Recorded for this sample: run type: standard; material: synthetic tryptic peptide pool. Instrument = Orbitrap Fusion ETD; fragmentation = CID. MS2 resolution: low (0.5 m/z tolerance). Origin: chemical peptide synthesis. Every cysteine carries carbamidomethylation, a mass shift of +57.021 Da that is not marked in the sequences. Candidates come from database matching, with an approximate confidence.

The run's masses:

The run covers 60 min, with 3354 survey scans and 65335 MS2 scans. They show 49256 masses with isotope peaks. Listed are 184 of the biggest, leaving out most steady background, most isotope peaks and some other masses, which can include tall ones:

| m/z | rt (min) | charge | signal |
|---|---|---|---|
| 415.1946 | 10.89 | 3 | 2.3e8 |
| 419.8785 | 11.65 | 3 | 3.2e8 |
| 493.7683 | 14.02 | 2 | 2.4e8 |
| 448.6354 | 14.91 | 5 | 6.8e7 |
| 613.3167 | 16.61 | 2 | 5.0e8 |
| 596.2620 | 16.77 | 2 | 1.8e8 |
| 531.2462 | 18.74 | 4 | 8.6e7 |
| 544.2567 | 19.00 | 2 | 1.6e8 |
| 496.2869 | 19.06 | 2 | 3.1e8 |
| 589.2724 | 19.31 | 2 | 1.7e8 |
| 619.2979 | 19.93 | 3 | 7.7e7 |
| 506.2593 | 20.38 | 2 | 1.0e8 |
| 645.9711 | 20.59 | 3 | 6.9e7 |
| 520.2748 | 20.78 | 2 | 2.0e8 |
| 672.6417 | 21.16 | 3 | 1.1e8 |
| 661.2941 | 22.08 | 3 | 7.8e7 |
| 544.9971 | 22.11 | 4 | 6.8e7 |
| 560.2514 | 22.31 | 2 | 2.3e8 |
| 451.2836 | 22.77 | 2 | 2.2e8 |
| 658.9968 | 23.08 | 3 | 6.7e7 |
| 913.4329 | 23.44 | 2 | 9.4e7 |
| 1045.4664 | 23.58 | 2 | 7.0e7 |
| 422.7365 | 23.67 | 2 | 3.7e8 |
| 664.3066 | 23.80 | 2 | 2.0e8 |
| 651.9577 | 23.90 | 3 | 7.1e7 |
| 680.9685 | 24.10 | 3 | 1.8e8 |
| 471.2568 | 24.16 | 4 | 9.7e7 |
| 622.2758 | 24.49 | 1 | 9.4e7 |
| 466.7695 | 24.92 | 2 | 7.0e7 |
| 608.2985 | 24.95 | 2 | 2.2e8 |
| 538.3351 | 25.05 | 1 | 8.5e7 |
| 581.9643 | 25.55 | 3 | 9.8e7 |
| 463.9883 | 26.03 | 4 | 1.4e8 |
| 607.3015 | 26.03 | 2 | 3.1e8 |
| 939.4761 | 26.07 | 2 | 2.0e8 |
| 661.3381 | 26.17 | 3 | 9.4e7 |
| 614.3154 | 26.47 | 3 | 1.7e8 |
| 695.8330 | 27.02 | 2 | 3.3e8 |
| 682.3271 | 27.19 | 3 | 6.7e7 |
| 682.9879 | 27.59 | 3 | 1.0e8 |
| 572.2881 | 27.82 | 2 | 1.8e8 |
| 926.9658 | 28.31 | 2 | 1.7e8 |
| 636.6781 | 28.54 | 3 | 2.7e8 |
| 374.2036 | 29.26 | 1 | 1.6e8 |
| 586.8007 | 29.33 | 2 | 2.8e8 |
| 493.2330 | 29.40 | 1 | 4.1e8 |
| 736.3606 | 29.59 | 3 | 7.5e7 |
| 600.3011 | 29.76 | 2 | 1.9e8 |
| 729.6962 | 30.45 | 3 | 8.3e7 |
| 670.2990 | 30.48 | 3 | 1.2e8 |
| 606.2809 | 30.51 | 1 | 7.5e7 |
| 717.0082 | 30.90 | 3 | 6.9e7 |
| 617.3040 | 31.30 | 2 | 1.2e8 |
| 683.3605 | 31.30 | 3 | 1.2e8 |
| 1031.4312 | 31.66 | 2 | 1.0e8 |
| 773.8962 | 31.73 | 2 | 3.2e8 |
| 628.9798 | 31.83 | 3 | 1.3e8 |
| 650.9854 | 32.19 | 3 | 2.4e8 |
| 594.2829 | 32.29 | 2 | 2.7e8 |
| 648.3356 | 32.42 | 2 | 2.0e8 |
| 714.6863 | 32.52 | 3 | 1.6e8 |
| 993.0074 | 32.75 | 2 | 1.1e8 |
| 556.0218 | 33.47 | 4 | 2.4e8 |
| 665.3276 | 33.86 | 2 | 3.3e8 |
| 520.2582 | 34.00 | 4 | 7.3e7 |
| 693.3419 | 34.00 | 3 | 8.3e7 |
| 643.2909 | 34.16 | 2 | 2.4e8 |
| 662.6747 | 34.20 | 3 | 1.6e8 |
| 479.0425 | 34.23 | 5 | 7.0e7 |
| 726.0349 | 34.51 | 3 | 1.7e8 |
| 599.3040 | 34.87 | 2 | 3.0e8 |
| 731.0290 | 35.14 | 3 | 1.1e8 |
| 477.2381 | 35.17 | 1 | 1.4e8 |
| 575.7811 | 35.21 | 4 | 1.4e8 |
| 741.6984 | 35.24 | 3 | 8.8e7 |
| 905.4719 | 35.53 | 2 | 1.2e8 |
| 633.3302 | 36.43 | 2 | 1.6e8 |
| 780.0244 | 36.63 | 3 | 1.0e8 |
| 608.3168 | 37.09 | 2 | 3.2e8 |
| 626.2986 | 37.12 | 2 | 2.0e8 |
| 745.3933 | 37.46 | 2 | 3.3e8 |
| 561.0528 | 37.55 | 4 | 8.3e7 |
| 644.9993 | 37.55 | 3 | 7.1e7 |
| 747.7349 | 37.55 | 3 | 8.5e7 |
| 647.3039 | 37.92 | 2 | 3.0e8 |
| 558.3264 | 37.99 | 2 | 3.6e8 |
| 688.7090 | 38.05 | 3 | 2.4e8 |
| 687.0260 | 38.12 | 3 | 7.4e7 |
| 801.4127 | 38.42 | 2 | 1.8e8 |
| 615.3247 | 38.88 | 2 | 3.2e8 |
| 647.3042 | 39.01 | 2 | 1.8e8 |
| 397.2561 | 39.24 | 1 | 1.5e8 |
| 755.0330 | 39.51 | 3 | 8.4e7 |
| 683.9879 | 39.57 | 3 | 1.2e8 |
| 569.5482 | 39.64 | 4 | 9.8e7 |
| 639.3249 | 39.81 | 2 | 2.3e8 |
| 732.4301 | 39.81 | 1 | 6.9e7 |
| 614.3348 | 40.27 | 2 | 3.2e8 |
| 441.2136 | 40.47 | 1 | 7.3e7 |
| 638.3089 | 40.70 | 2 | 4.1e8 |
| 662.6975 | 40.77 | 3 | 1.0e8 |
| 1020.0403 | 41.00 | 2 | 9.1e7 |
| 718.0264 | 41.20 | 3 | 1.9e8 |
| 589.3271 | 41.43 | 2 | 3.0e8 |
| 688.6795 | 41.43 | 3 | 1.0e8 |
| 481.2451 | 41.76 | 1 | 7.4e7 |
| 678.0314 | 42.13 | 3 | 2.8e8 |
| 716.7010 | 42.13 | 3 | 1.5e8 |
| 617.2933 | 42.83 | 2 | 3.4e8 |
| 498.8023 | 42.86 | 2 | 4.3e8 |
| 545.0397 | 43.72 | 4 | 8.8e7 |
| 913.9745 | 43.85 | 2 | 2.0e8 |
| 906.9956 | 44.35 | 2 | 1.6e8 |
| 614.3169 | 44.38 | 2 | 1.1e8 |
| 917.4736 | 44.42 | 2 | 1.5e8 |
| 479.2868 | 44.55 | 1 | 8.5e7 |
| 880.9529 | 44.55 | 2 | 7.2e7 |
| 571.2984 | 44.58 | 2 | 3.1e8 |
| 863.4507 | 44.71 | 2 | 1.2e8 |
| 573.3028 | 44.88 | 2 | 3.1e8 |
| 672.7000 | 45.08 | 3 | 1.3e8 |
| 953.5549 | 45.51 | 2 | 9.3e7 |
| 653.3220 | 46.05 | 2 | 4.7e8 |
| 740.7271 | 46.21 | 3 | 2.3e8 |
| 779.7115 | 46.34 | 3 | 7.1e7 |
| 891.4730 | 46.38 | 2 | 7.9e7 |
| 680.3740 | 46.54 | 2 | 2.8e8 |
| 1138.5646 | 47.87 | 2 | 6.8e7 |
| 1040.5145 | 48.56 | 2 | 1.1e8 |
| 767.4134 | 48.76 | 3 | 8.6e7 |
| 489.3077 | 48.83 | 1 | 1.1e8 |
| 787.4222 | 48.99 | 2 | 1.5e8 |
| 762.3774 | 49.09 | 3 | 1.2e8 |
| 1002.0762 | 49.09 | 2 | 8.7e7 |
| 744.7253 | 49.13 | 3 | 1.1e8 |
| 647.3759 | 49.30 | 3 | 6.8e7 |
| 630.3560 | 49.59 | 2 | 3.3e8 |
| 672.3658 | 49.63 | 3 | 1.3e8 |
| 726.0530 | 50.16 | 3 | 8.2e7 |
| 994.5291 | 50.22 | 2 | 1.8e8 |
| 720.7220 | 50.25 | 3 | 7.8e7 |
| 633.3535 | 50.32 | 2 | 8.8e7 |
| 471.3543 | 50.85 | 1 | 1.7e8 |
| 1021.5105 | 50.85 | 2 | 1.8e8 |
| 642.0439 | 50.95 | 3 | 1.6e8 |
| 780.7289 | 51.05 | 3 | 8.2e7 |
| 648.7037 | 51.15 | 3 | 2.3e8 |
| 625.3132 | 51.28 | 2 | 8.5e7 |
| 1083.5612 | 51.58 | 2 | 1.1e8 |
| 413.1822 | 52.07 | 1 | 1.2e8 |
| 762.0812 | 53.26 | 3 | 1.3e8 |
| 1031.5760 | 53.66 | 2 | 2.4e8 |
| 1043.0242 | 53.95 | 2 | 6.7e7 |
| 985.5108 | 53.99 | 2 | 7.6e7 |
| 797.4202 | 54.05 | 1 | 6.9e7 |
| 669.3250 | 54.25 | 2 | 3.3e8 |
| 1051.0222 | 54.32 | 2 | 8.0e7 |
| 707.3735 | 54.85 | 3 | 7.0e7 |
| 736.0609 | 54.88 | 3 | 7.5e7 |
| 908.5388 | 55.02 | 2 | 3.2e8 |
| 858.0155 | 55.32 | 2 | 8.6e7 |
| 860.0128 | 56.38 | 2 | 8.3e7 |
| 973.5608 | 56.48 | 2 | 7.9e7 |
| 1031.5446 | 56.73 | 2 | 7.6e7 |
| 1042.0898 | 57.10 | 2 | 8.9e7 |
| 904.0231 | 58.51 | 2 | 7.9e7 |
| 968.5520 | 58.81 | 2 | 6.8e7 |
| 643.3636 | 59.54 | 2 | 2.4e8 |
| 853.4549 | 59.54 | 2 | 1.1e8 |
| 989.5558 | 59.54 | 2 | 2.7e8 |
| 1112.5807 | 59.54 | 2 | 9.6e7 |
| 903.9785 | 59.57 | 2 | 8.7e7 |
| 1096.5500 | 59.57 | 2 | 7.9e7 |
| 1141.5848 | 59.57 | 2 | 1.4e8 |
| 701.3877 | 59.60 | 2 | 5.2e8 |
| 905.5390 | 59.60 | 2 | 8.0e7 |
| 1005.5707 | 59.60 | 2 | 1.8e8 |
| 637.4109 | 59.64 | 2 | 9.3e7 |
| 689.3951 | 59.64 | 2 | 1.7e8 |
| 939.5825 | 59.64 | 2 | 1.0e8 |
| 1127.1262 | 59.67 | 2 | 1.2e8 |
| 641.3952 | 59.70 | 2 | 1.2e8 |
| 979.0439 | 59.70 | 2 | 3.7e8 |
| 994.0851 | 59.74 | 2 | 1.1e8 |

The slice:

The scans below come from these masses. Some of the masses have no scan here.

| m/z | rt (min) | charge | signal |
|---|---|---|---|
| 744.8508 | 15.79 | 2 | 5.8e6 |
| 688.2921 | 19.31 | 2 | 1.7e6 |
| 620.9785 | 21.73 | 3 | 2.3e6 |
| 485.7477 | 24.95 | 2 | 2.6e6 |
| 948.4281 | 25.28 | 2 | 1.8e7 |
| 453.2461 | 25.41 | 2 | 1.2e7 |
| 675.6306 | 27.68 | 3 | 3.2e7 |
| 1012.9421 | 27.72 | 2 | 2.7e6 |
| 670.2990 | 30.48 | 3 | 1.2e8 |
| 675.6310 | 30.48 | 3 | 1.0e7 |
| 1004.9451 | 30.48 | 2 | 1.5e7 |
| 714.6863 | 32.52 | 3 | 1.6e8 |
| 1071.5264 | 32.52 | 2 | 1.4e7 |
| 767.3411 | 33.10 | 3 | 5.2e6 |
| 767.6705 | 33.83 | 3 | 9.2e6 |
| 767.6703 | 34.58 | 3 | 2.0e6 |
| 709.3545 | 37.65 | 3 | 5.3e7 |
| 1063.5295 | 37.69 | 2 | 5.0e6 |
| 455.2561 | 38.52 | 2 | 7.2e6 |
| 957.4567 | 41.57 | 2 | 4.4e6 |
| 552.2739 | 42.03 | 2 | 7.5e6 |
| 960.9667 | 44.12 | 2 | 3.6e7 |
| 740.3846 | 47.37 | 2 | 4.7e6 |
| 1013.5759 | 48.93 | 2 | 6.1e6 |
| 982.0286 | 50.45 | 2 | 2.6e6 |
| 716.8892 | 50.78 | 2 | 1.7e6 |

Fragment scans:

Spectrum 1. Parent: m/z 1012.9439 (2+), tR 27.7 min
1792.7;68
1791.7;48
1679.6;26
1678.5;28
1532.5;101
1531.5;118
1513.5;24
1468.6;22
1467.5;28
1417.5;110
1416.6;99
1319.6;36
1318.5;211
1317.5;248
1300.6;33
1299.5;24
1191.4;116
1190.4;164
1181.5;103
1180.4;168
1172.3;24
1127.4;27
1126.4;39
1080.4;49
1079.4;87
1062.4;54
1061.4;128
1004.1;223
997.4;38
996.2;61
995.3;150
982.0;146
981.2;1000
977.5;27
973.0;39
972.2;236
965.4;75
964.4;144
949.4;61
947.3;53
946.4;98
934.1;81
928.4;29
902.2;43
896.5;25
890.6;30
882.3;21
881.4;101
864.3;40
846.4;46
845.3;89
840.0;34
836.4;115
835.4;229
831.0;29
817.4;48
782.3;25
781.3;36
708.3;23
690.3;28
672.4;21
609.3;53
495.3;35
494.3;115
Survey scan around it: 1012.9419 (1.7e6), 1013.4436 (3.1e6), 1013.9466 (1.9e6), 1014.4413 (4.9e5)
Fragment ions: 494.3 y4, 609.3 y5 +D, 835.4 y7 +PE, 964.4 y8 +E, 1079.4 y9 +D, 1180.4 y10 +T, 1317.5 y11 +H, 1416.6 y12 +V, 890.6 y15^2+ +M(ox)SE, 934.1 y16^2+ +S, 977.5 y17^2+ +S, 708.3 b7, 845.3 b8 +H, 946.4 b9 +T, 1061.4 b10 +D, 1190.4 b11 +E, 1531.5 b14 +PED, 1678.5 b15 +F, 1791.7 b16 +I, 1299.5 y11-H2O, 1300.6 y11-NH3, 881.4 y15-H2O^2+, 690.3 b7-H2O, 928.4 b9-H2O, 1172.3 b11-H2O, 1513.5 b14-H2O, 1004.1 p-H2O^2+, 495.3 y4 13C, 836.4 y7 13C, 846.4 b8 13C, 965.4 y8 13C, 1080.4 y9 13C, 1181.5 y10 13C, 1191.4 b11 13C, 1318.5 y11 13C, 1532.5 b14 13C, 1679.6 b15 13C
Rank 1: ASSM(ox)SEVHTDEPEDFISK [0.99]

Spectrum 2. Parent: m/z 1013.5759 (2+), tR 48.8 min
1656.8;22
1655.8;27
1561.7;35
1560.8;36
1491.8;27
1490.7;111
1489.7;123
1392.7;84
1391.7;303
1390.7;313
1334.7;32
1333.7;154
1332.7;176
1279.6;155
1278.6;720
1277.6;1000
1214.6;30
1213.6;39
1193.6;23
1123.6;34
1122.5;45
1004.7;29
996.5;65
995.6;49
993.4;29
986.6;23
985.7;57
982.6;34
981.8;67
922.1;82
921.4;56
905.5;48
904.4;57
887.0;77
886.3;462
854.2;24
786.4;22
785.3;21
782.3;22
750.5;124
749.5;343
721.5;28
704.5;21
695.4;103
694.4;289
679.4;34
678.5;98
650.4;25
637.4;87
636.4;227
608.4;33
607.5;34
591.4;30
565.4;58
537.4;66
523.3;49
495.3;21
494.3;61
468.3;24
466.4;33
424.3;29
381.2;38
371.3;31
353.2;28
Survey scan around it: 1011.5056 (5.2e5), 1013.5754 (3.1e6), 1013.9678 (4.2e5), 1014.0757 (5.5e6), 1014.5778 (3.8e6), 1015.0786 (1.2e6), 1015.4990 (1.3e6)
Fragment ions: 371.3 y3 +PVR, 694.4 y6 +PPE, 904.4 y8 +PL, 1277.6 y11 +PM(ox)E, 1390.7 y12 +L, 1489.7 y13 +V, 1560.8 y14 +A, 886.3 y16^2+ +PL, 921.4 y17^2+ +A, 466.4 b5, 537.4 b6 +A, 636.4 b7 +V, 749.5 b8 +L, 1122.5 b11 +PM(ox)E, 1332.7 b13 +PL, 1655.8 b16 +PPE, 721.5 a8, 1004.7 p-H2O^2+, 637.4 b7 13C, 695.4 y6 13C, 750.5 b8 13C, 1123.6 b11 13C, 1278.6 y11 13C, 1333.7 b13 13C, 1391.7 y12 13C, 1490.7 y13 13C, 1561.7 y14 13C
Rank 1: LAAPLAVLPM(ox)EPLPPEPVR [0.99]

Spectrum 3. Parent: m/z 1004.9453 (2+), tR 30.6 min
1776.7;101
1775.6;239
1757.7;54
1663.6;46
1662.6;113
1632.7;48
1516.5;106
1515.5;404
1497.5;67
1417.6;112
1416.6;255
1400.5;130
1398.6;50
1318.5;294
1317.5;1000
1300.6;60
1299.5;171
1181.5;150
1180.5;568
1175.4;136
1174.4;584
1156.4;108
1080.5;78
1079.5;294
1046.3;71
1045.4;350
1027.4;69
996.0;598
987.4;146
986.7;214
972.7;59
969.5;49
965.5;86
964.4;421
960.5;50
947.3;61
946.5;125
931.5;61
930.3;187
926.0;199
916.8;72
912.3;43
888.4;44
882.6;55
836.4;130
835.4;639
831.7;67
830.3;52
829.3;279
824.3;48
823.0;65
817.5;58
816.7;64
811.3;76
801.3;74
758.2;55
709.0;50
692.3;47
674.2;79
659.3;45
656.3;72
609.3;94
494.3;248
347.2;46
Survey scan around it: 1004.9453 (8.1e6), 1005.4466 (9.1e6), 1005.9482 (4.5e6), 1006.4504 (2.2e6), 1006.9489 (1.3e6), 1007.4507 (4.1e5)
Relative to scan 1, this peptide measures about 16.00 Da lighter. The peaks in common include that scan's y4, y5, y7, y8, y9, y10, y11 and y12. Moved by the same mass: scan 1's b7 to 692.3, b8 to 829.3, b9 to 930.3, b10 to 1045.4, b11 to 1174.4.
Fragment ions: 347.2 y3 +ISK, 494.3 y4 +F, 609.3 y5 +D, 835.4 y7 +PE, 964.4 y8 +E, 1079.5 y9 +D, 1180.5 y10 +T, 1317.5 y11 +H, 659.3 y11^2+, 1416.6 y12 +V, 709.0 y12^2+, 1632.7 y14 +SE, 816.7 y14^2+, 882.6 y15^2+ +M, 926.0 y16^2+ +S, 969.5 y17^2+ +S, 692.3 b7, 829.3 b8 +H, 930.3 b9 +T, 1045.4 b10 +D, 1174.4 b11 +E, 1400.5 b13 +PE, 1515.5 b14 +D, 758.2 b14^2+, 1662.6 b15 +F, 1775.6 b16 +I, 888.4 b16^2+, 946.5 y8-H2O, 1299.5 y11-H2O, 1398.6 y12-H2O, 916.8 y16-H2O^2+, 960.5 y17-H2O^2+, 674.2 b7-H2O, 811.3 b8-H2O, 912.3 b9-H2O, 1027.4 b10-H2O, 1156.4 b11-H2O, 1497.5 b14-H2O, 1757.7 b16-H2O, 801.3 a8, 996.0 p-H2O^2+, 830.3 b8 13C, 836.4 y7 13C, 931.5 b9 13C, 965.5 y8 13C, 1046.3 b10 13C, 1080.5 y9 13C, 1175.4 b11 13C, 1181.5 y10 13C, 1318.5 y11 13C, 1417.6 y12 13C, 1516.5 b14 13C, 1663.6 b15 13C, 1776.7 b16 13C
Rank 1: ASSMSEVHTDEPEDFISK [0.99]

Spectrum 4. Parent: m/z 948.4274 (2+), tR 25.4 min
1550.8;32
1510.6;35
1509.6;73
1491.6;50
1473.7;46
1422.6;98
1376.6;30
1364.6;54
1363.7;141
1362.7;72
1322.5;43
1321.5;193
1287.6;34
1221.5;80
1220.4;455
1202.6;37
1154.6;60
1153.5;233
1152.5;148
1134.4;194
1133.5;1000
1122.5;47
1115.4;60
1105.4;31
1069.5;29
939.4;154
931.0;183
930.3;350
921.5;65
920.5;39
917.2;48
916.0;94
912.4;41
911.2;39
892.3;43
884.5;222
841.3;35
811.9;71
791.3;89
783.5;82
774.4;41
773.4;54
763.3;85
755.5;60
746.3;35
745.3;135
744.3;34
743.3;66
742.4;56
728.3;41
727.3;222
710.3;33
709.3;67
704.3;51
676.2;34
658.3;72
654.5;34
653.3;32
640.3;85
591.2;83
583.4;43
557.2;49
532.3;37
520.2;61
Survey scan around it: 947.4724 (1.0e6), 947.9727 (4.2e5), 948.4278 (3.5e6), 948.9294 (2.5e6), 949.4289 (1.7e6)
Fragment ions: 520.2 y4, 591.2 y5 +A, 704.3 y6 +L, 791.3 y7 +S, 892.3 y8 +T, 1133.5 y11 +PSG, 1220.4 y12 +S, 1321.5 y13 +T, 1422.6 y14 +T, 1509.6 y15 +S, 755.5 y15^2+, 811.9 y16^2+ +L, 676.2 b7, 763.3 b8 +S, 1105.4 b12, 1376.6 b15 +SLA, 773.4 y7-H2O, 1115.4 y11-H2O, 1202.6 y12-H2O, 557.2 b6-H2O, 658.3 b7-H2O, 745.3 b8-H2O, 930.3 b10-NH3, 1287.6 b14-H2O, 1473.7 b16-H2O, 939.4 p-H2O^2+, 746.3 b8-H2O 13C, 1134.4 y11 13C, 1221.5 y12 13C, 1322.5 y13 13C, 1510.6 y15 13C
Rank 1: GSELSTTSPSGTSLADDDR [0.99]

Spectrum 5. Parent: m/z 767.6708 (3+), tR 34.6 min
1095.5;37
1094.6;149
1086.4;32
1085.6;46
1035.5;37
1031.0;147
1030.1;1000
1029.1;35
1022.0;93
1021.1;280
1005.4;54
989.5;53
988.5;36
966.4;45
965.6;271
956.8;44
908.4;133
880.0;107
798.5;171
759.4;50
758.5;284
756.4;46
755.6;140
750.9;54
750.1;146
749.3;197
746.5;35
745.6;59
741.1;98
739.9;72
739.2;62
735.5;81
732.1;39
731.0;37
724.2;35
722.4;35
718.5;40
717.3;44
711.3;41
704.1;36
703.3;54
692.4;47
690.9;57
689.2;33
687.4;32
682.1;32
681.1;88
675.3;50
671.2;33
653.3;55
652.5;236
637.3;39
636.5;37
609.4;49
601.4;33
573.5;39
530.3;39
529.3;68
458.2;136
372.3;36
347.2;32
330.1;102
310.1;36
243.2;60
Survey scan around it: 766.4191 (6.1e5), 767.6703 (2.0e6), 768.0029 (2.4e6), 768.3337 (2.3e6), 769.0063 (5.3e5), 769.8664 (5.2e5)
Fragment ions: 347.2 y3 +N(deam)GR, 609.4 y10^2+, 690.9 y11^2+ +Y, 741.1 y12^2+ +T, 880.0 y14^2+ +YN, 908.4 y15^2+ +G, 965.6 y16^2+ +N, 1030.1 y17^2+ +E, 1094.6 y18^2+ +E, 243.2 b2 +IE, 372.3 b3 +E, 1035.5 b17^2+, 330.1 y3-NH3, 1021.1 y17-H2O^2+, 458.2 a4, 798.5 y6 or y13^2+
Rank 1: IEENGYNTYASFNWQHN(deam)GR [0.90]

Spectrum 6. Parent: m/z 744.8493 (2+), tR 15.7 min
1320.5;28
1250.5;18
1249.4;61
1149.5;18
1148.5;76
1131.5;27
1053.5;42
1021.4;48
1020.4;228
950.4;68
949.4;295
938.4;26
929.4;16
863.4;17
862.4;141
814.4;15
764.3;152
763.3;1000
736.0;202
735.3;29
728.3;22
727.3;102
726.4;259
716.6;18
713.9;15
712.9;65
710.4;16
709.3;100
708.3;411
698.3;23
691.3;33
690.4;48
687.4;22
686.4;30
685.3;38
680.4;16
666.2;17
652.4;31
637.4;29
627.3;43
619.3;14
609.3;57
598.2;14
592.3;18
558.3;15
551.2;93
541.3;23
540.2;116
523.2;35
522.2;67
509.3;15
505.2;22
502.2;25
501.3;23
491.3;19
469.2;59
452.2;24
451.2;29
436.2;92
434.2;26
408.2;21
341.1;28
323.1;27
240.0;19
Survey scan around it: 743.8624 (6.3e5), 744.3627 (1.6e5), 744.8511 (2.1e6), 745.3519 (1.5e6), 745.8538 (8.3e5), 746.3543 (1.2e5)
Fragment ions: 436.2 y4, 551.2 y5 +D, 666.2 y6 +D, 763.3 y7 +P, 862.4 y8 +V, 949.4 y9 +S, 1020.4 y10 +A, 1148.5 y11 +Q, 1249.4 y12 +T, 1320.5 y13 +A, 341.1 b4, 469.2 b5 +Q, 540.2 b6 +A, 627.3 b7 +S, 726.4 b8 +V, 938.4 b10 +PD, 1053.5 b11 +D, 1131.5 y11-NH3, 323.1 b4-H2O, 451.2 b5-H2O, 522.2 b6-H2O, 609.3 b7-H2O, 708.3 b8-H2O, 698.3 a8, 736.0 p-H2O^2+, 541.3 b6 13C, 727.3 b8 13C, 764.3 y7 13C, 863.4 y8 13C, 950.4 y9 13C, 1021.4 y10 13C, 1149.5 y11 13C, 1250.5 y12 13C
Rank 1: PAATQASVPDDSSSR [0.99]

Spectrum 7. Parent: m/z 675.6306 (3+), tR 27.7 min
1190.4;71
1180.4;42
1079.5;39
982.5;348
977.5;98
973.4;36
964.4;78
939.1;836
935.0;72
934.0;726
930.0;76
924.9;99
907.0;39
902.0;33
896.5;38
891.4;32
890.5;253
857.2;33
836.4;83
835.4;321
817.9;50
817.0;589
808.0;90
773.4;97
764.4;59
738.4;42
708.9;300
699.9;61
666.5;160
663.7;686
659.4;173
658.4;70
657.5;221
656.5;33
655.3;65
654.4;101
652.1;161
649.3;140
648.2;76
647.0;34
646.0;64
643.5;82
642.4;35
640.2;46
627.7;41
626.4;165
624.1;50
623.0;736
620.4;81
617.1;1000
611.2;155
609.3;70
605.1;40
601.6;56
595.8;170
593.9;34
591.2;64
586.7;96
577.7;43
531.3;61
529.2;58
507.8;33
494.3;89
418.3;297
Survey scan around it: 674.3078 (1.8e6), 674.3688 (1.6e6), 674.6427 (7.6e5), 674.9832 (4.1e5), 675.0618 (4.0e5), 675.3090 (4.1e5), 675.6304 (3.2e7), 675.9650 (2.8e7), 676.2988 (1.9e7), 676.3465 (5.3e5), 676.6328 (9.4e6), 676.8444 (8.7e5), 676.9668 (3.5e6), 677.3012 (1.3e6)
Same neutral mass as scan 1, in a different charge state and at about the same time. The peaks in common include that scan's b11, y4, y7, y8, y9, y15^2+, y16^2+ and y17^2+.
Fragment ions: 494.3 y4, 738.4 y6 +ED, 835.4 y7 +P, 418.3 y7^2+, 964.4 y8 +E, 1079.5 y9 +D, 659.4 y11^2+ +HT, 773.4 y13^2+ +EV, 817.0 y14^2+ +S, 890.5 y15^2+ +M(ox), 934.0 y16^2+ +S, 623.0 y16^3+, 977.5 y17^2+ +S, 652.1 y17^3+, 1190.4 b11, 595.8 b11^2+, 896.5 b16^2+, 808.0 y14-H2O^2+, 924.9 y16-H2O^2+, 586.7 b11-H2O^2+, 708.9 y12^2+ or b13^2+, 836.4 y7 13C
Rank 1: ASSM(ox)SEVHTDEPEDFISK [0.99]

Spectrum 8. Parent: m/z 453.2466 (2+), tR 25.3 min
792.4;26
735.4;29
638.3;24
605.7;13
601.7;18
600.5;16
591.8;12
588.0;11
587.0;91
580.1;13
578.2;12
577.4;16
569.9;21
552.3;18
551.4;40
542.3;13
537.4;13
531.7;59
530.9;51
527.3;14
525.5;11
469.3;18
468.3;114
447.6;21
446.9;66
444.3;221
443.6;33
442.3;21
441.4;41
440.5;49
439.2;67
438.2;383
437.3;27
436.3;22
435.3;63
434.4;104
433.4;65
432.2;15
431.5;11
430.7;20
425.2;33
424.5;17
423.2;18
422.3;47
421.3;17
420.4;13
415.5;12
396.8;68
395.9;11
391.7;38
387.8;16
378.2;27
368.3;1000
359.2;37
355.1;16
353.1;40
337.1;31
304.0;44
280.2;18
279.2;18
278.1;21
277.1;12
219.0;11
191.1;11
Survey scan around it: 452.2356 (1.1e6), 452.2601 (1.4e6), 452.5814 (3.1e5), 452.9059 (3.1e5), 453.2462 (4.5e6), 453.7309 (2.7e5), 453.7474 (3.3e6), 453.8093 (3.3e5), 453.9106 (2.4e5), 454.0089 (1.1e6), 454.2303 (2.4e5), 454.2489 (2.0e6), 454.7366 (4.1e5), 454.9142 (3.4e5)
Fragment ions: 438.2 y4, 551.4 y5 +I, 638.3 y6 +S, 735.4 y7 +P, 368.3 y7^2+, 792.4 y8 +G, 396.8 y8^2+, 468.3 b5, 337.1 b4-H2O, 444.3 p-H2O^2+, 439.2 y4 13C, 469.3 b5 13C, 552.3 y5 13C
Rank 1: LGPSIPNAH [0.99]

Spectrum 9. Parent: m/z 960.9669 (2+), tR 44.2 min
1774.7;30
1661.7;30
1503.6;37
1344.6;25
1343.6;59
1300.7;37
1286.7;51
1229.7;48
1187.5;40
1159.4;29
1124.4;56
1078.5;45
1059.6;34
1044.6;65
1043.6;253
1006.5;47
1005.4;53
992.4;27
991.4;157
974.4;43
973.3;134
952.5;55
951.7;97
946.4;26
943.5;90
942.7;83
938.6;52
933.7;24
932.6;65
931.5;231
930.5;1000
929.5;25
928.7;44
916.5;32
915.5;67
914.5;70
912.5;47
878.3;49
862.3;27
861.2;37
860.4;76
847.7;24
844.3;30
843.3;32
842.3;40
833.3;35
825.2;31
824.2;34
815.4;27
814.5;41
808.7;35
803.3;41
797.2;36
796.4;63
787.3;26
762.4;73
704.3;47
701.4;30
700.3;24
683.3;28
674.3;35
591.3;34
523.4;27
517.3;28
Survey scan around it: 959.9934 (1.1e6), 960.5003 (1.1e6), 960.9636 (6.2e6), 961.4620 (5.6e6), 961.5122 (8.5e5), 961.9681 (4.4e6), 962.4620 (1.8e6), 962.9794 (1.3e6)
Fragment ions: 517.3 y5, 762.4 y8 +GST, 930.5 y10 +PA, 1043.6 y11 +L, 1229.7 y12 +W, 1286.7 y13 +G, 1343.6 y14 +G, 1503.6 y15 +C, 878.3 b8, 991.4 b9 +L, 1159.4 b11 +PA, 1661.7 b17, 1774.7 b18 +L, 912.5 y10-H2O, 674.3 b7-H2O, 860.4 b8-H2O, 973.3 b9-H2O, 951.7 p-H2O^2+, 931.5 y10 13C, 974.4 b9-H2O 13C, 992.4 b9 13C, 1044.6 y11 13C, 1344.6 y14 13C
Rank 1: WSGSCGGWLPAGSTSGLLK [0.99]

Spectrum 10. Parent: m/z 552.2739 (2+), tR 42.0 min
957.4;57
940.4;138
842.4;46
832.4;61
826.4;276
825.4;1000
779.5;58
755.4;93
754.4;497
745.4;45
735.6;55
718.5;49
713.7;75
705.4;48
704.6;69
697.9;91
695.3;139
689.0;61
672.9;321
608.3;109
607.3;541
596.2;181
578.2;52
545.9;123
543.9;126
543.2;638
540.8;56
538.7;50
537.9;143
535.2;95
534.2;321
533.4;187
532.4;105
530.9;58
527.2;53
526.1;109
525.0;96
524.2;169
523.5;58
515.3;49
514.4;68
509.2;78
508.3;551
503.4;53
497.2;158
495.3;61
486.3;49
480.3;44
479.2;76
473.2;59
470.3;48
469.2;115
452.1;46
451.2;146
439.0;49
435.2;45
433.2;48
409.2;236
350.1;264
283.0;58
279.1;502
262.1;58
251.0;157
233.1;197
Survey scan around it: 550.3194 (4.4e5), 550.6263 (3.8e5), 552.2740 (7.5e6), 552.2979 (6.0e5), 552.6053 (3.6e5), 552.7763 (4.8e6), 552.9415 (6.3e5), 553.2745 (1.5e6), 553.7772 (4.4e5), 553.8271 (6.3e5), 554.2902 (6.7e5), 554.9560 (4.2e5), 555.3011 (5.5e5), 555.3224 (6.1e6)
Fragment ions: 262.1 y2 +DK, 409.2 y3 +F, 508.3 y4 +V, 607.3 y5 +V, 754.4 y6 +F, 825.4 y7 +A, 940.4 y8 +D, 279.1 b2 +YD, 350.1 b3 +A, 497.2 b4 +F, 596.2 b5 +V, 695.3 b6 +V, 842.4 b7 +F, 957.4 b8 +D, 479.2 b4-H2O, 578.2 b5-H2O, 251.0 a2, 469.2 a4, 543.2 p-H2O^2+, 509.2 y4 13C, 608.3 y5 13C, 755.4 y6 13C, 826.4 y7 13C
Rank 1: YDAFVVFDK [0.99]

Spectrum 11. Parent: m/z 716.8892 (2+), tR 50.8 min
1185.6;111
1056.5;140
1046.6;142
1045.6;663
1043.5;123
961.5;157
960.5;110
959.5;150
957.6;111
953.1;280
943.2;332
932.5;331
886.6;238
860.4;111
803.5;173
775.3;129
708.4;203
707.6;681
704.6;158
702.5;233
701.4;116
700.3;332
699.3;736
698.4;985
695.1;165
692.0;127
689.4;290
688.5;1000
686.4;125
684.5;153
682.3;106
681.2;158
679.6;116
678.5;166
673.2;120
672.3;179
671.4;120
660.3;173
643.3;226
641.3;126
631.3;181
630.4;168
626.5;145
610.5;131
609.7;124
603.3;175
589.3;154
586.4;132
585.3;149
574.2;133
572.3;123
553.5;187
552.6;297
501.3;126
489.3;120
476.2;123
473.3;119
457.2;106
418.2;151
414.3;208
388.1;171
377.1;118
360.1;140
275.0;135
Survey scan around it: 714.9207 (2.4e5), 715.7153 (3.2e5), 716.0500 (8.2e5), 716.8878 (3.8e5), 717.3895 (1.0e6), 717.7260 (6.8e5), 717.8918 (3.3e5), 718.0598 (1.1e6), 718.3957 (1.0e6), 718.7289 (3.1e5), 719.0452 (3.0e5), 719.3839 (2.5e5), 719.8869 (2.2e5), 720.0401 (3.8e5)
Fragment ions: 377.1 y3 +ETK, 476.2 y4 +V, 589.3 y5 +L, 702.5 y6 +I, 803.5 y7 +T, 932.5 y8 +E, 1045.6 y9 +L, 275.0 b3 +CGG, 388.1 b4 +I, 501.3 b5 +L, 630.4 b6 +E, 957.6 b9 +TIL, 1056.5 b10 +V, 1185.6 b11 +E, 572.3 y5-NH3, 473.3 a5, 360.1 a4 or y3-NH3, 707.6 p-H2O^2+, 1046.6 y9 13C
Rank 1: CGGILETILVETK [0.99]

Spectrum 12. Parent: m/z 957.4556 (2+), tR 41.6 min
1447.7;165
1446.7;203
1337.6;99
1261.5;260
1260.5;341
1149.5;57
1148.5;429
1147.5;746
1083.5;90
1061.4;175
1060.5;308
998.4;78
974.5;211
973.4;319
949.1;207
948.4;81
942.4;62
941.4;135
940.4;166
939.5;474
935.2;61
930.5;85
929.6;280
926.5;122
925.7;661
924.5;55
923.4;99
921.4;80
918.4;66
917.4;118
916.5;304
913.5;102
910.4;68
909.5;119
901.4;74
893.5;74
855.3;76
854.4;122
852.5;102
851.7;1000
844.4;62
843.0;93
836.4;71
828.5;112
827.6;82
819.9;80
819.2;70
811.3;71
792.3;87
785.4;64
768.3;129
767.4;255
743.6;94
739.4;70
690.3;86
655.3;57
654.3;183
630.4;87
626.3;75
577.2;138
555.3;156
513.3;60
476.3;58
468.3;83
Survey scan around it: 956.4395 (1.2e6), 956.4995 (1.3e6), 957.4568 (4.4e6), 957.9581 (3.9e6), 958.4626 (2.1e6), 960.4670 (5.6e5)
Fragment ions: 476.3 y4, 577.2 y5 +T, 690.3 y6 +L, 819.2 y7 +E, 916.5 y8 +P, 973.4 y9 +G, 1060.5 y10 +S, 1147.5 y11 +S, 1260.5 y12 +L, 1446.7 y13 +W, 851.7 y16^2+ +PSA, 468.3 b5, 654.3 b6 +W, 767.4 b7 +L, 854.4 b8 +S, 998.4 b10 +SG, 1337.6 b13 +PEL, 836.4 b8-H2O, 923.4 b9-H2O, 626.3 a6, 739.4 a7, 948.4 p-H2O^2+, 655.3 b6 13C, 768.3 b7 13C, 855.3 b8 13C, 917.4 y8 13C, 924.5 b9-H2O 13C, 974.5 y9 13C, 1061.4 y10 13C, 1148.5 y11 13C, 1261.5 y12 13C, 1447.7 y13 13C
Rank 1: PDPSAWLSSGPELTGM(ox)PR [0.99]

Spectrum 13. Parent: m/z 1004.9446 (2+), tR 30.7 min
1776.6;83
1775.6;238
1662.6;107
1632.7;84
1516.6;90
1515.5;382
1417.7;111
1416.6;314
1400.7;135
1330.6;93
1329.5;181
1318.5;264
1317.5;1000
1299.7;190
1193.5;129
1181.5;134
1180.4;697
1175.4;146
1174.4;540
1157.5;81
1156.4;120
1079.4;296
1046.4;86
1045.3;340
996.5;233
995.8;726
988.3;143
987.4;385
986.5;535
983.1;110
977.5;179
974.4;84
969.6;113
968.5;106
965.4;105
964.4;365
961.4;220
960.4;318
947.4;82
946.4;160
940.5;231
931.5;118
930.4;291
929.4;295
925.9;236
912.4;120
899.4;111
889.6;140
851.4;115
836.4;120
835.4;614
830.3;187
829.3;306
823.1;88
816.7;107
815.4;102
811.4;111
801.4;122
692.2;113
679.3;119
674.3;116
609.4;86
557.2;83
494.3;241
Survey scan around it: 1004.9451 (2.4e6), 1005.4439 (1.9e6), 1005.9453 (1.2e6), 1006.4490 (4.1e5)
Same precursor as scan 3 and at about the same time. The peaks in common include scan 3's y8, y9, y10, y11, y12, y14, y16^2+ and y17^2+.
Fragment ions: 494.3 y4, 609.4 y5 +D, 835.4 y7 +PE, 964.4 y8 +E, 1079.4 y9 +D, 1180.4 y10 +T, 1317.5 y11 +H, 1416.6 y12 +V, 1632.7 y14 +SE, 925.9 y16^2+ +SM, 969.6 y17^2+ +S, 692.2 b7, 829.3 b8 +H, 1045.3 b10 +TD, 1174.4 b11 +E, 1400.7 b13 +PE, 1515.5 b14 +D, 1662.6 b15 +F, 1775.6 b16 +I, 946.4 y8-H2O, 960.4 y17-H2O^2+, 674.3 b7-H2O, 912.4 b9-H2O, 1156.4 b11-H2O, 995.8 p-H2O^2+, 830.3 b8 13C, 836.4 y7 13C, 947.4 y8-H2O 13C, 965.4 y8 13C, 1046.4 b10 13C, 1157.5 b11-H2O 13C, 1175.4 b11 13C, 1181.5 y10 13C, 1318.5 y11 13C, 1417.7 y12 13C, 1516.6 b14 13C, 1776.6 b16 13C
Rank 1: ASSMSEVHTDEPEDFISK [0.99]

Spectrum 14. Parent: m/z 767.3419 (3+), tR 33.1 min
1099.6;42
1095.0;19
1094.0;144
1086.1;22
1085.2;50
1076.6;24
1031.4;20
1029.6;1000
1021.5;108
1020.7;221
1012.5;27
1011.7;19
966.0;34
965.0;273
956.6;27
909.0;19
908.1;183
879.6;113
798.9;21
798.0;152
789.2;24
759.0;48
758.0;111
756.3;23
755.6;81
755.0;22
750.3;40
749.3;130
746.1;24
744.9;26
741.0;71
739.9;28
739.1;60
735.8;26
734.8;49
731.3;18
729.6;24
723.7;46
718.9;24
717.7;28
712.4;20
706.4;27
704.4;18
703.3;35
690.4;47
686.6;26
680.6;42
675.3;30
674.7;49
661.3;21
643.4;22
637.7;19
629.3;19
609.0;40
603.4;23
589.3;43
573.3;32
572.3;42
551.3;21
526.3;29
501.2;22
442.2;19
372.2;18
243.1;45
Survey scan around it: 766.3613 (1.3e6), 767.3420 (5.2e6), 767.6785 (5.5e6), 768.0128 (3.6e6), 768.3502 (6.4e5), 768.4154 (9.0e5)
Against scan 5, this peptide measures about 0.99 Da lighter. Shared peaks include scan 5's b2, b3, y10^2+, y11^2+, y12^2+, y14^2+, y15^2+ and y17^2+.
Fragment ions: 609.0 y10^2+, 690.4 y11^2+ +Y, 741.0 y12^2+ +T, 798.0 y13^2+ +N, 879.6 y14^2+ +Y, 908.1 y15^2+ +G, 965.0 y16^2+ +N, 1029.6 y17^2+ +E, 1094.0 y18^2+ +E, 243.1 b2 +IE, 372.2 b3 +E, 706.4 b6 +NGY, 1020.7 y17-H2O^2+
Rank 1: IEENGYNTYASFNWQHNGR [0.99]

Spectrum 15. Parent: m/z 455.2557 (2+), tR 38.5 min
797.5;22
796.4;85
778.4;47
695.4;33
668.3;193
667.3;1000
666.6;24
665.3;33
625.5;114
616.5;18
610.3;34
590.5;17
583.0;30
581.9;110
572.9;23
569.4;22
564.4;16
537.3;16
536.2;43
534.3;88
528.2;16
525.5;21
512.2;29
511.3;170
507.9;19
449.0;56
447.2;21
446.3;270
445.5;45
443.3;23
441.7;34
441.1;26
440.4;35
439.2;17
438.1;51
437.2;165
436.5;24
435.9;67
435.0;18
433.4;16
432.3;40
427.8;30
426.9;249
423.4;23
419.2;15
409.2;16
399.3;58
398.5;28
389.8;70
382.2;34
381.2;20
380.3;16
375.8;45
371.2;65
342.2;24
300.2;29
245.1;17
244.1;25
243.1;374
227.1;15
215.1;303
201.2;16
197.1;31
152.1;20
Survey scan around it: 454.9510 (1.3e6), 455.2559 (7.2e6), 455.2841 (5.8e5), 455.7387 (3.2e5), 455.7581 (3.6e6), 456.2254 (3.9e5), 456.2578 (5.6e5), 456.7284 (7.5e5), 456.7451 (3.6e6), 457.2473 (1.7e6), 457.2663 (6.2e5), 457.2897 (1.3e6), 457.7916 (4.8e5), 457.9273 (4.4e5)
Fragment ions: 382.2 y3 +HLL, 511.3 y4 +E, 610.3 y5 +V, 667.3 y6 +G, 796.4 y7 +E, 243.1 b2 +LE, 300.2 b3 +G, 399.3 b4 +V, 528.2 b5 +E, 665.3 b6 +H, 381.2 b4-H2O, 215.1 a2, 371.2 a4, 446.3 p-H2O^2+, 512.2 y4 13C, 668.3 y6 13C, 797.5 y7 13C
Rank 1: LEGVEHLL [0.99]

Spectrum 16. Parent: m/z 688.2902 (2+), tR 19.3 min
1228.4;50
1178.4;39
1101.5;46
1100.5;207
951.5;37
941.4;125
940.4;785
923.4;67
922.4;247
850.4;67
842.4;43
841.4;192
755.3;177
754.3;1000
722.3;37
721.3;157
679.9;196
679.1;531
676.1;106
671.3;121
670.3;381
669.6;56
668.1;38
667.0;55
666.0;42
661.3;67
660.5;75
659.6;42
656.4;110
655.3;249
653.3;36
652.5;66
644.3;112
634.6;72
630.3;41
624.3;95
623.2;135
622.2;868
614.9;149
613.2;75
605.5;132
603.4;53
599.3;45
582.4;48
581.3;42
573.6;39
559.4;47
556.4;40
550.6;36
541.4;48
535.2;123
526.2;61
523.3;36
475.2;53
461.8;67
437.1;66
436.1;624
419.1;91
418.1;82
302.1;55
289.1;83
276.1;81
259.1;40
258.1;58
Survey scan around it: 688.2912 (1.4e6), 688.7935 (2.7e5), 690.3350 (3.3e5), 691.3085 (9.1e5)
Fragment ions: 276.1 y2 +QE, 436.1 y3 +C, 535.2 y4 +V, 622.2 y5 +S, 721.3 y6 +V, 850.4 y7 +E, 951.5 y8 +T, 526.2 b5, 655.3 b6 +E, 754.3 b7 +V, 841.4 b8 +S, 940.4 b9 +V, 1100.5 b10 +C, 1228.4 b11 +Q, 614.9 b11^2+, 258.1 y2-H2O, 418.1 y3-H2O, 419.1 y3-NH3, 922.4 b9-H2O, 679.1 p-H2O^2+, 437.1 y3 13C, 623.2 y5 13C, 656.4 b6 13C, 722.3 y6 13C, 755.3 b7 13C, 842.4 b8 13C, 923.4 b9-H2O 13C, 941.4 b9 13C, 1101.5 b10 13C
Rank 1: HSEATEVSVCQE [0.90]

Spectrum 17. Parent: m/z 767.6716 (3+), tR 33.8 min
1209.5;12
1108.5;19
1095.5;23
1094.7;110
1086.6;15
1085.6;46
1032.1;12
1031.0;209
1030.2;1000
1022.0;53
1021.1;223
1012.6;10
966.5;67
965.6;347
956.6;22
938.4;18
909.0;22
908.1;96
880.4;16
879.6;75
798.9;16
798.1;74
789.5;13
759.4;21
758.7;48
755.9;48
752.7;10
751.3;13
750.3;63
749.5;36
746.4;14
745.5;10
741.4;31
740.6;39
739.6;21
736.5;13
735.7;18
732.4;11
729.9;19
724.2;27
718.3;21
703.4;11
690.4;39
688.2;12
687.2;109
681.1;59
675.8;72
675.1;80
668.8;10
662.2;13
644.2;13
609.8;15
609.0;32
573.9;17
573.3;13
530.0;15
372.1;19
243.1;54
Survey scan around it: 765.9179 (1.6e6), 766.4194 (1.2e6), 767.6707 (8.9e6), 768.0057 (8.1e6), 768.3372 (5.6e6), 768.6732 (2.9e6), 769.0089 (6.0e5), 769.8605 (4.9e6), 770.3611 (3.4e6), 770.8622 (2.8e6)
Same precursor as scan 5. A modification may sit on another residue here, which would move the fragments between the two sites. The peaks in common include that scan's b2, y10^2+, y14^2+, y15^2+, y16^2+, y17^2+ and y18^2+.
Fragment ions: 609.0 y10^2+, 798.1 y13^2+ +NTY, 879.6 y14^2+ +Y, 908.1 y15^2+ +G, 965.6 y16^2+ +N(deam), 1030.2 y17^2+ +E, 1094.7 y18^2+ +E, 243.1 b2 +IE, 956.6 y16-H2O^2+, 1021.1 y17-H2O^2+, 687.2 y17^3+ or b12-H2O^2+
Rank 1: IEEN(deam)GYNTYASFNWQHNGR [0.65]; else IEENGYN(deam)TYASFNWQHNGR [0.10]; else IEENGYNTYASFNWQHN(deam)GR [0.10]; else something else [0.15]

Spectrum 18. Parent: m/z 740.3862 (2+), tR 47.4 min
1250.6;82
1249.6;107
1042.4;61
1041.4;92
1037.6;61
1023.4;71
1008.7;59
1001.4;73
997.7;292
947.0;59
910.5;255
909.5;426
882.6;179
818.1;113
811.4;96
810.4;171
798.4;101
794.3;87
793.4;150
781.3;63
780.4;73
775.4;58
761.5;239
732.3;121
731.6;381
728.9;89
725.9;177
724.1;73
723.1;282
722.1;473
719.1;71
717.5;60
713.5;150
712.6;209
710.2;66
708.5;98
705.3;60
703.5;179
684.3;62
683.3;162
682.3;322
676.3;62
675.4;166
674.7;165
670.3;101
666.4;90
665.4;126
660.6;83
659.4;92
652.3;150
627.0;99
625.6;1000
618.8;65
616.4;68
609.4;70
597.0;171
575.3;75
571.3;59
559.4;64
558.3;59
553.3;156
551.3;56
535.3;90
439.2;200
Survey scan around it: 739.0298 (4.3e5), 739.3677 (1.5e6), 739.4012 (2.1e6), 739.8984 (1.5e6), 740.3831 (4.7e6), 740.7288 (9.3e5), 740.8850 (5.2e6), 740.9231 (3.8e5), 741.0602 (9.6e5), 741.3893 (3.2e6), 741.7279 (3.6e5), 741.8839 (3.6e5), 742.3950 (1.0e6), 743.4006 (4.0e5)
Fragment ions: 439.2 y4, 682.3 y6 +GW, 810.4 y7 +Q, 909.5 y8 +V, 1008.7 y9 +V, 597.0 y11^2+ +PS, 1249.6 y12 +G, 625.6 y12^2+, 571.3 b6, 670.3 b7 +V, 798.4 b8 +Q, 1041.4 b10 +GW, 793.4 y7-NH3, 553.3 b6-H2O, 652.3 b7-H2O, 780.4 b8-H2O, 1023.4 b10-H2O, 731.6 p-H2O^2+, 683.3 y6 13C, 794.3 y7-NH3 13C, 811.4 y7 13C, 910.5 y8 13C, 1042.4 b10 13C, 1250.6 y12 13C
Rank 1: TEGPSVVQGWGHLL [0.99]

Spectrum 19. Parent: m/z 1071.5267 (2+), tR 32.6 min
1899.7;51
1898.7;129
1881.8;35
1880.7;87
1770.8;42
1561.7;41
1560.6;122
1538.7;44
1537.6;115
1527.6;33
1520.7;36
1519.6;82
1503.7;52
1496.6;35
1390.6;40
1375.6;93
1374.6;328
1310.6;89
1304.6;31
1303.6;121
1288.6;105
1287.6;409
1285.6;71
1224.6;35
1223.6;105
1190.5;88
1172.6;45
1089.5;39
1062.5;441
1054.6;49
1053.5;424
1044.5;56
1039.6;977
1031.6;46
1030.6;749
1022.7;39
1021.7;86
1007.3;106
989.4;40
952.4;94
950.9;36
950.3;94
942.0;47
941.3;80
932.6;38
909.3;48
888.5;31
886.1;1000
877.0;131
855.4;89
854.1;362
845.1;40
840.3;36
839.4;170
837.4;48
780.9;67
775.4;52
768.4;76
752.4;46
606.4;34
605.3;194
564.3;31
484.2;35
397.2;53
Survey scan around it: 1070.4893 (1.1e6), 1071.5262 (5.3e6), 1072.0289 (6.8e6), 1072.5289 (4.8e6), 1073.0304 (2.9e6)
Fragment ions: 605.3 y5, 752.4 y6 +M(ox), 839.4 y7 +S, 1053.5 y9 +TL, 1287.6 y11 +PH, 1374.6 y12 +S, 1503.7 y13 +E, 1560.6 y14 +G, 780.9 y14^2+, 1770.8 y16 +PL, 886.1 y16^2+, 1007.3 y18^2+ +LE, 768.4 b7, 855.4 b8 +S, 1089.5 b10 +PH, 1303.6 b12 +TL, 1390.6 b13 +S, 1537.6 b14 +M(ox), 1898.7 b17 +PTY, 877.0 y16-H2O^2+, 564.3 b5-H2O, 1285.6 b12-H2O, 1519.6 b14-H2O, 1880.7 b17-H2O, 941.3 y17-H2O^2+ or b17-H2O^2+, 950.3 y17^2+ or b17^2+, 952.4 y8 or b9, 1190.5 y10 or b11, 1062.5 p-H2O^2+, 606.4 y5 13C, 840.3 y7 13C, 1054.6 y9 13C, 1288.6 y11 13C, 1304.6 b12 13C, 1375.6 y12 13C, 1538.7 b14 13C, 1561.7 y14 13C, 1881.8 b17-H2O 13C, 1899.7 b17 13C
Rank 1: ELEPLGESPHTLSM(ox)PTYPK [0.99]

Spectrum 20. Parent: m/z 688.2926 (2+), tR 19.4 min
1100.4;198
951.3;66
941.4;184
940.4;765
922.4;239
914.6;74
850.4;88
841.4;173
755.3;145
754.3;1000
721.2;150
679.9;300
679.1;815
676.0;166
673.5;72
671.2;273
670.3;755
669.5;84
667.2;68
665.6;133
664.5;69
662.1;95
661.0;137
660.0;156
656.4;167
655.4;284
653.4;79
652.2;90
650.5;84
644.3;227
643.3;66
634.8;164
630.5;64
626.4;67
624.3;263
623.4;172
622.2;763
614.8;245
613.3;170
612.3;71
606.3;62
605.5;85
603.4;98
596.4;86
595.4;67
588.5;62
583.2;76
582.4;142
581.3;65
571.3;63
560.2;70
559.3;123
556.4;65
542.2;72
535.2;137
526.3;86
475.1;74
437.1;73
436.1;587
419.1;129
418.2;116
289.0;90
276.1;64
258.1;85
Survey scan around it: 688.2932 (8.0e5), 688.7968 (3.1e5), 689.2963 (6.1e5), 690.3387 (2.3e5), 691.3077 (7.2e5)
Same precursor as scan 16 and at about the same time. The peaks in common include scan 16's b11^2+, y2, y3, y4, y5, y6, y7 and y8.
Fragment ions: 276.1 y2 +QE, 436.1 y3 +C, 535.2 y4 +V, 622.2 y5 +S, 721.2 y6 +V, 850.4 y7 +E, 951.3 y8 +T, 526.3 b5, 754.3 b7 +EV, 841.4 b8 +S, 940.4 b9 +V, 1100.4 b10 +C, 614.8 b11^2+ +Q, 419.1 y3-NH3, 922.4 b9-H2O, 679.1 p-H2O^2+, 437.1 y3 13C, 755.3 b7 13C, 941.4 b9 13C
Rank 1: HSEATEVSVCQE [0.99]

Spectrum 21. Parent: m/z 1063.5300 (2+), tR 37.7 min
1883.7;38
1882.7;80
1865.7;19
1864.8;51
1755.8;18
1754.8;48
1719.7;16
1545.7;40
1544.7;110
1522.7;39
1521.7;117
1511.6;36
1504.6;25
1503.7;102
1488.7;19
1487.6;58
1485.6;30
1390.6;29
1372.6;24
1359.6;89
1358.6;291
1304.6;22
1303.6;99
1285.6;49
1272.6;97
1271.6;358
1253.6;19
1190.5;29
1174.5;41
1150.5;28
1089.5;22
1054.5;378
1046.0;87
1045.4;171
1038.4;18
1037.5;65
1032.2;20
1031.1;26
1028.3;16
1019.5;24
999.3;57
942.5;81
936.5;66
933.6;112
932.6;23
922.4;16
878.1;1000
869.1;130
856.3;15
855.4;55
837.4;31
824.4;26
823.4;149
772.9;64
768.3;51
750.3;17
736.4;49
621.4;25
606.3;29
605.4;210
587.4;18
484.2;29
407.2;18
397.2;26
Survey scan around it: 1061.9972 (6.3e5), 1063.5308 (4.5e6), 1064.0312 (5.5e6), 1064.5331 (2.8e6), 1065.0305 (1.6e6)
Compared with scan 19, this peptide measures about 15.99 Da lighter. The peaks in common include that scan's b7, b8, b10, b12, b13 and y5. Moved by the same mass: that scan's b14 to 1521.7, b17 to 1882.7, y6 to 736.4, y7 to 823.4, y9 to 1037.5.
Fragment ions: 407.2 y3 +YPK, 605.4 y5 +PT, 736.4 y6 +M, 823.4 y7 +S, 936.5 y8 +L, 1037.5 y9 +T, 1174.5 y10 +H, 1271.6 y11 +P, 1358.6 y12 +S, 1487.6 y13 +E, 1544.7 y14 +G, 772.9 y14^2+, 1754.8 y16 +PL, 878.1 y16^2+, 942.5 y17^2+ +E, 768.3 b7, 855.4 b8 +S, 1089.5 b10 +PH, 1190.5 b11 +T, 1303.6 b12 +L, 1390.6 b13 +S, 1521.7 b14 +M, 1719.7 b16 +PT, 1882.7 b17 +Y, 1019.5 y9-H2O, 1253.6 y11-H2O, 869.1 y16-H2O^2+, 933.6 y17-H2O^2+, 621.4 b6-H2O, 750.3 b7-H2O, 837.4 b8-H2O, 1285.6 b12-H2O, 1372.6 b13-H2O, 1503.7 b14-H2O, 1864.8 b17-H2O, 1054.5 p-H2O^2+, 606.3 y5 13C, 824.4 y7 13C, 856.3 b8 13C, 1038.4 y9 13C, 1272.6 y11 13C, 1304.6 b12 13C, 1359.6 y12 13C, 1488.7 y13 13C, 1522.7 b14 13C, 1545.7 y14 13C, 1755.8 y16 13C, 1865.7 b17-H2O 13C, 1883.7 b17 13C
Rank 1: ELEPLGESPHTLSMPTYPK [0.99]

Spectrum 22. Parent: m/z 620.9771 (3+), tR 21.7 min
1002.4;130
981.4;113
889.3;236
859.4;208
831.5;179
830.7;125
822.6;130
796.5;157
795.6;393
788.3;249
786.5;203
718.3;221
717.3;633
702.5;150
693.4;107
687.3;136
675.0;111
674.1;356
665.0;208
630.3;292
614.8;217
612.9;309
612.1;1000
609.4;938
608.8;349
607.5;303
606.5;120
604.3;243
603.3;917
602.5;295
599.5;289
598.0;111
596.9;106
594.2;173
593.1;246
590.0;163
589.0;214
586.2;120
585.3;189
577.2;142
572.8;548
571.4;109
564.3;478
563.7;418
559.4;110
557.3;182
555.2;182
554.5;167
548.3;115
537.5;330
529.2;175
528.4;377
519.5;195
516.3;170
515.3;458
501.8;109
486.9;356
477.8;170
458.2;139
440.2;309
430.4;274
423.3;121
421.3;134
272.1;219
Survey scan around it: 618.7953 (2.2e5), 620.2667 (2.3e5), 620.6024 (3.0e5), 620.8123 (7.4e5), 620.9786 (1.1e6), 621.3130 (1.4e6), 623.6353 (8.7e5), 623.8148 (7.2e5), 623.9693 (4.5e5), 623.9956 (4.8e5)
Fragment ions: 272.1 y2 +PR, 458.2 y4 +GE, 515.3 y5 +G, 630.3 y6 +D, 717.3 y7 +S, 788.3 y8 +A, 889.3 y9 +T, 1002.4 y10 +L, 501.8 y10^2+, 859.4 b8, 430.4 b8^2+, 486.9 b9^2+ +L, 537.5 b10^2+ +T, 572.8 b11^2+ +A, 674.1 b13^2+ +SD, 702.5 b14^2+ +G, 795.6 b16^2+ +GE, 528.4 b10-H2O^2+, 665.0 b13-H2O^2+, 786.5 b16-H2O^2+, 607.5 b12-H2O^2+ or y12^2+, 516.3 y5 13C, 718.3 y7 13C
Rank 1: EATAHHLVLTASDGGEPR [0.99]

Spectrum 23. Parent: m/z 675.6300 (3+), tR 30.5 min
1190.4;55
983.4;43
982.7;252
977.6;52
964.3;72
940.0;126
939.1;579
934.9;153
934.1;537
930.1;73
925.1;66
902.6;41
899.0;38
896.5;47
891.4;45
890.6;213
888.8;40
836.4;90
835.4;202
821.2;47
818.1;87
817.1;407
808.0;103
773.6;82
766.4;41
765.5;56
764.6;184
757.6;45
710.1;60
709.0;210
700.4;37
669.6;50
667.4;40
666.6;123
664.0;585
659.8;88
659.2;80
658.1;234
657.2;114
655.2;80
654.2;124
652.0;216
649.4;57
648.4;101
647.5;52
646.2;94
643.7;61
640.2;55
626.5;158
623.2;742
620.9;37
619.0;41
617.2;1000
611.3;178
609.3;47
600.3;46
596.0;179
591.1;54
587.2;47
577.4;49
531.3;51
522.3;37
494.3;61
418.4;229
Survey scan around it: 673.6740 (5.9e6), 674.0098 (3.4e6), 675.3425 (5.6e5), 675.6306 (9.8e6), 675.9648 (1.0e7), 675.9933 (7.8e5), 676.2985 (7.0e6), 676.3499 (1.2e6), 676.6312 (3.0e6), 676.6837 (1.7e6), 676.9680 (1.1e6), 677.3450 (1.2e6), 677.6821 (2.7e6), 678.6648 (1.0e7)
Same precursor as scan 7, but 3 min later. The peaks in common include scan 7's y7^2+, y13^2+, y14^2+, y15^2+, y16^2+, y16^3+, y17^2+ and y17^3+.
Fragment ions: 494.3 y4, 835.4 y7 +PED, 418.4 y7^2+, 773.6 y13^2+, 817.1 y14^2+ +S, 890.6 y15^2+ +M(ox), 934.1 y16^2+ +S, 623.2 y16^3+, 977.6 y17^2+ +S, 652.0 y17^3+, 1190.4 b11, 596.0 b11^2+, 896.5 b16^2+, 808.0 y14-H2O^2+, 709.0 y12^2+ or b13^2+, 836.4 y7 13C
Rank 1: ASSM(ox)SEVHTDEPEDFISK [0.99]

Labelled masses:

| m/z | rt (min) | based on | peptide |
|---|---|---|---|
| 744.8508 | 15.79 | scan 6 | PAATQASVPDDSSSR |
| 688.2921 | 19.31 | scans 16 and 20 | HSEATEVSVCQE |
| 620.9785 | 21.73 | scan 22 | EATAHHLVLTASDGGEPR |
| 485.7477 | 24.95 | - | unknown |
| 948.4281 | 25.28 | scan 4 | GSELSTTSPSGTSLADDDR |
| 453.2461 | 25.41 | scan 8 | LGPSIPNAH |
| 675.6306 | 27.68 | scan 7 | ASSM(ox)SEVHTDEPEDFISK |
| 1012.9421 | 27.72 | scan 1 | ASSM(ox)SEVHTDEPEDFISK |
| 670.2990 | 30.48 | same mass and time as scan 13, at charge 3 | ASSMSEVHTDEPEDFISK |
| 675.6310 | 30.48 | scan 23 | ASSM(ox)SEVHTDEPEDFISK |
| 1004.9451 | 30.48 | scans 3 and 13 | ASSMSEVHTDEPEDFISK |
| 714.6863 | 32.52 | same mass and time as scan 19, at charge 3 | ELEPLGESPHTLSM(ox)PTYPK |
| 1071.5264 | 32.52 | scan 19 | ELEPLGESPHTLSM(ox)PTYPK |
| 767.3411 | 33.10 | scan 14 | IEENGYNTYASFNWQHNGR |
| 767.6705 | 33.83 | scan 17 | IEEN(deam)GYNTYASFNWQHNGR (site uncertain) |
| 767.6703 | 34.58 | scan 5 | IEENGYNTYASFNWQHN(deam)GR |
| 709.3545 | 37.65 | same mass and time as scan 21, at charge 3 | ELEPLGESPHTLSMPTYPK |
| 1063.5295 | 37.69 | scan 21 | ELEPLGESPHTLSMPTYPK |
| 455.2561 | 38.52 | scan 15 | LEGVEHLL |
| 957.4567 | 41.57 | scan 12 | PDPSAWLSSGPELTGM(ox)PR |
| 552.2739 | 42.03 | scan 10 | YDAFVVFDK |
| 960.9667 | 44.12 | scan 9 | WSGSCGGWLPAGSTSGLLK |
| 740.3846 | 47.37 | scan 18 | TEGPSVVQGWGHLL |
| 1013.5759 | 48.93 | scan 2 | LAAPLAVLPM(ox)EPLPPEPVR |
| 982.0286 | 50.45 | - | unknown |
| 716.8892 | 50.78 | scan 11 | CGGILETILVETK |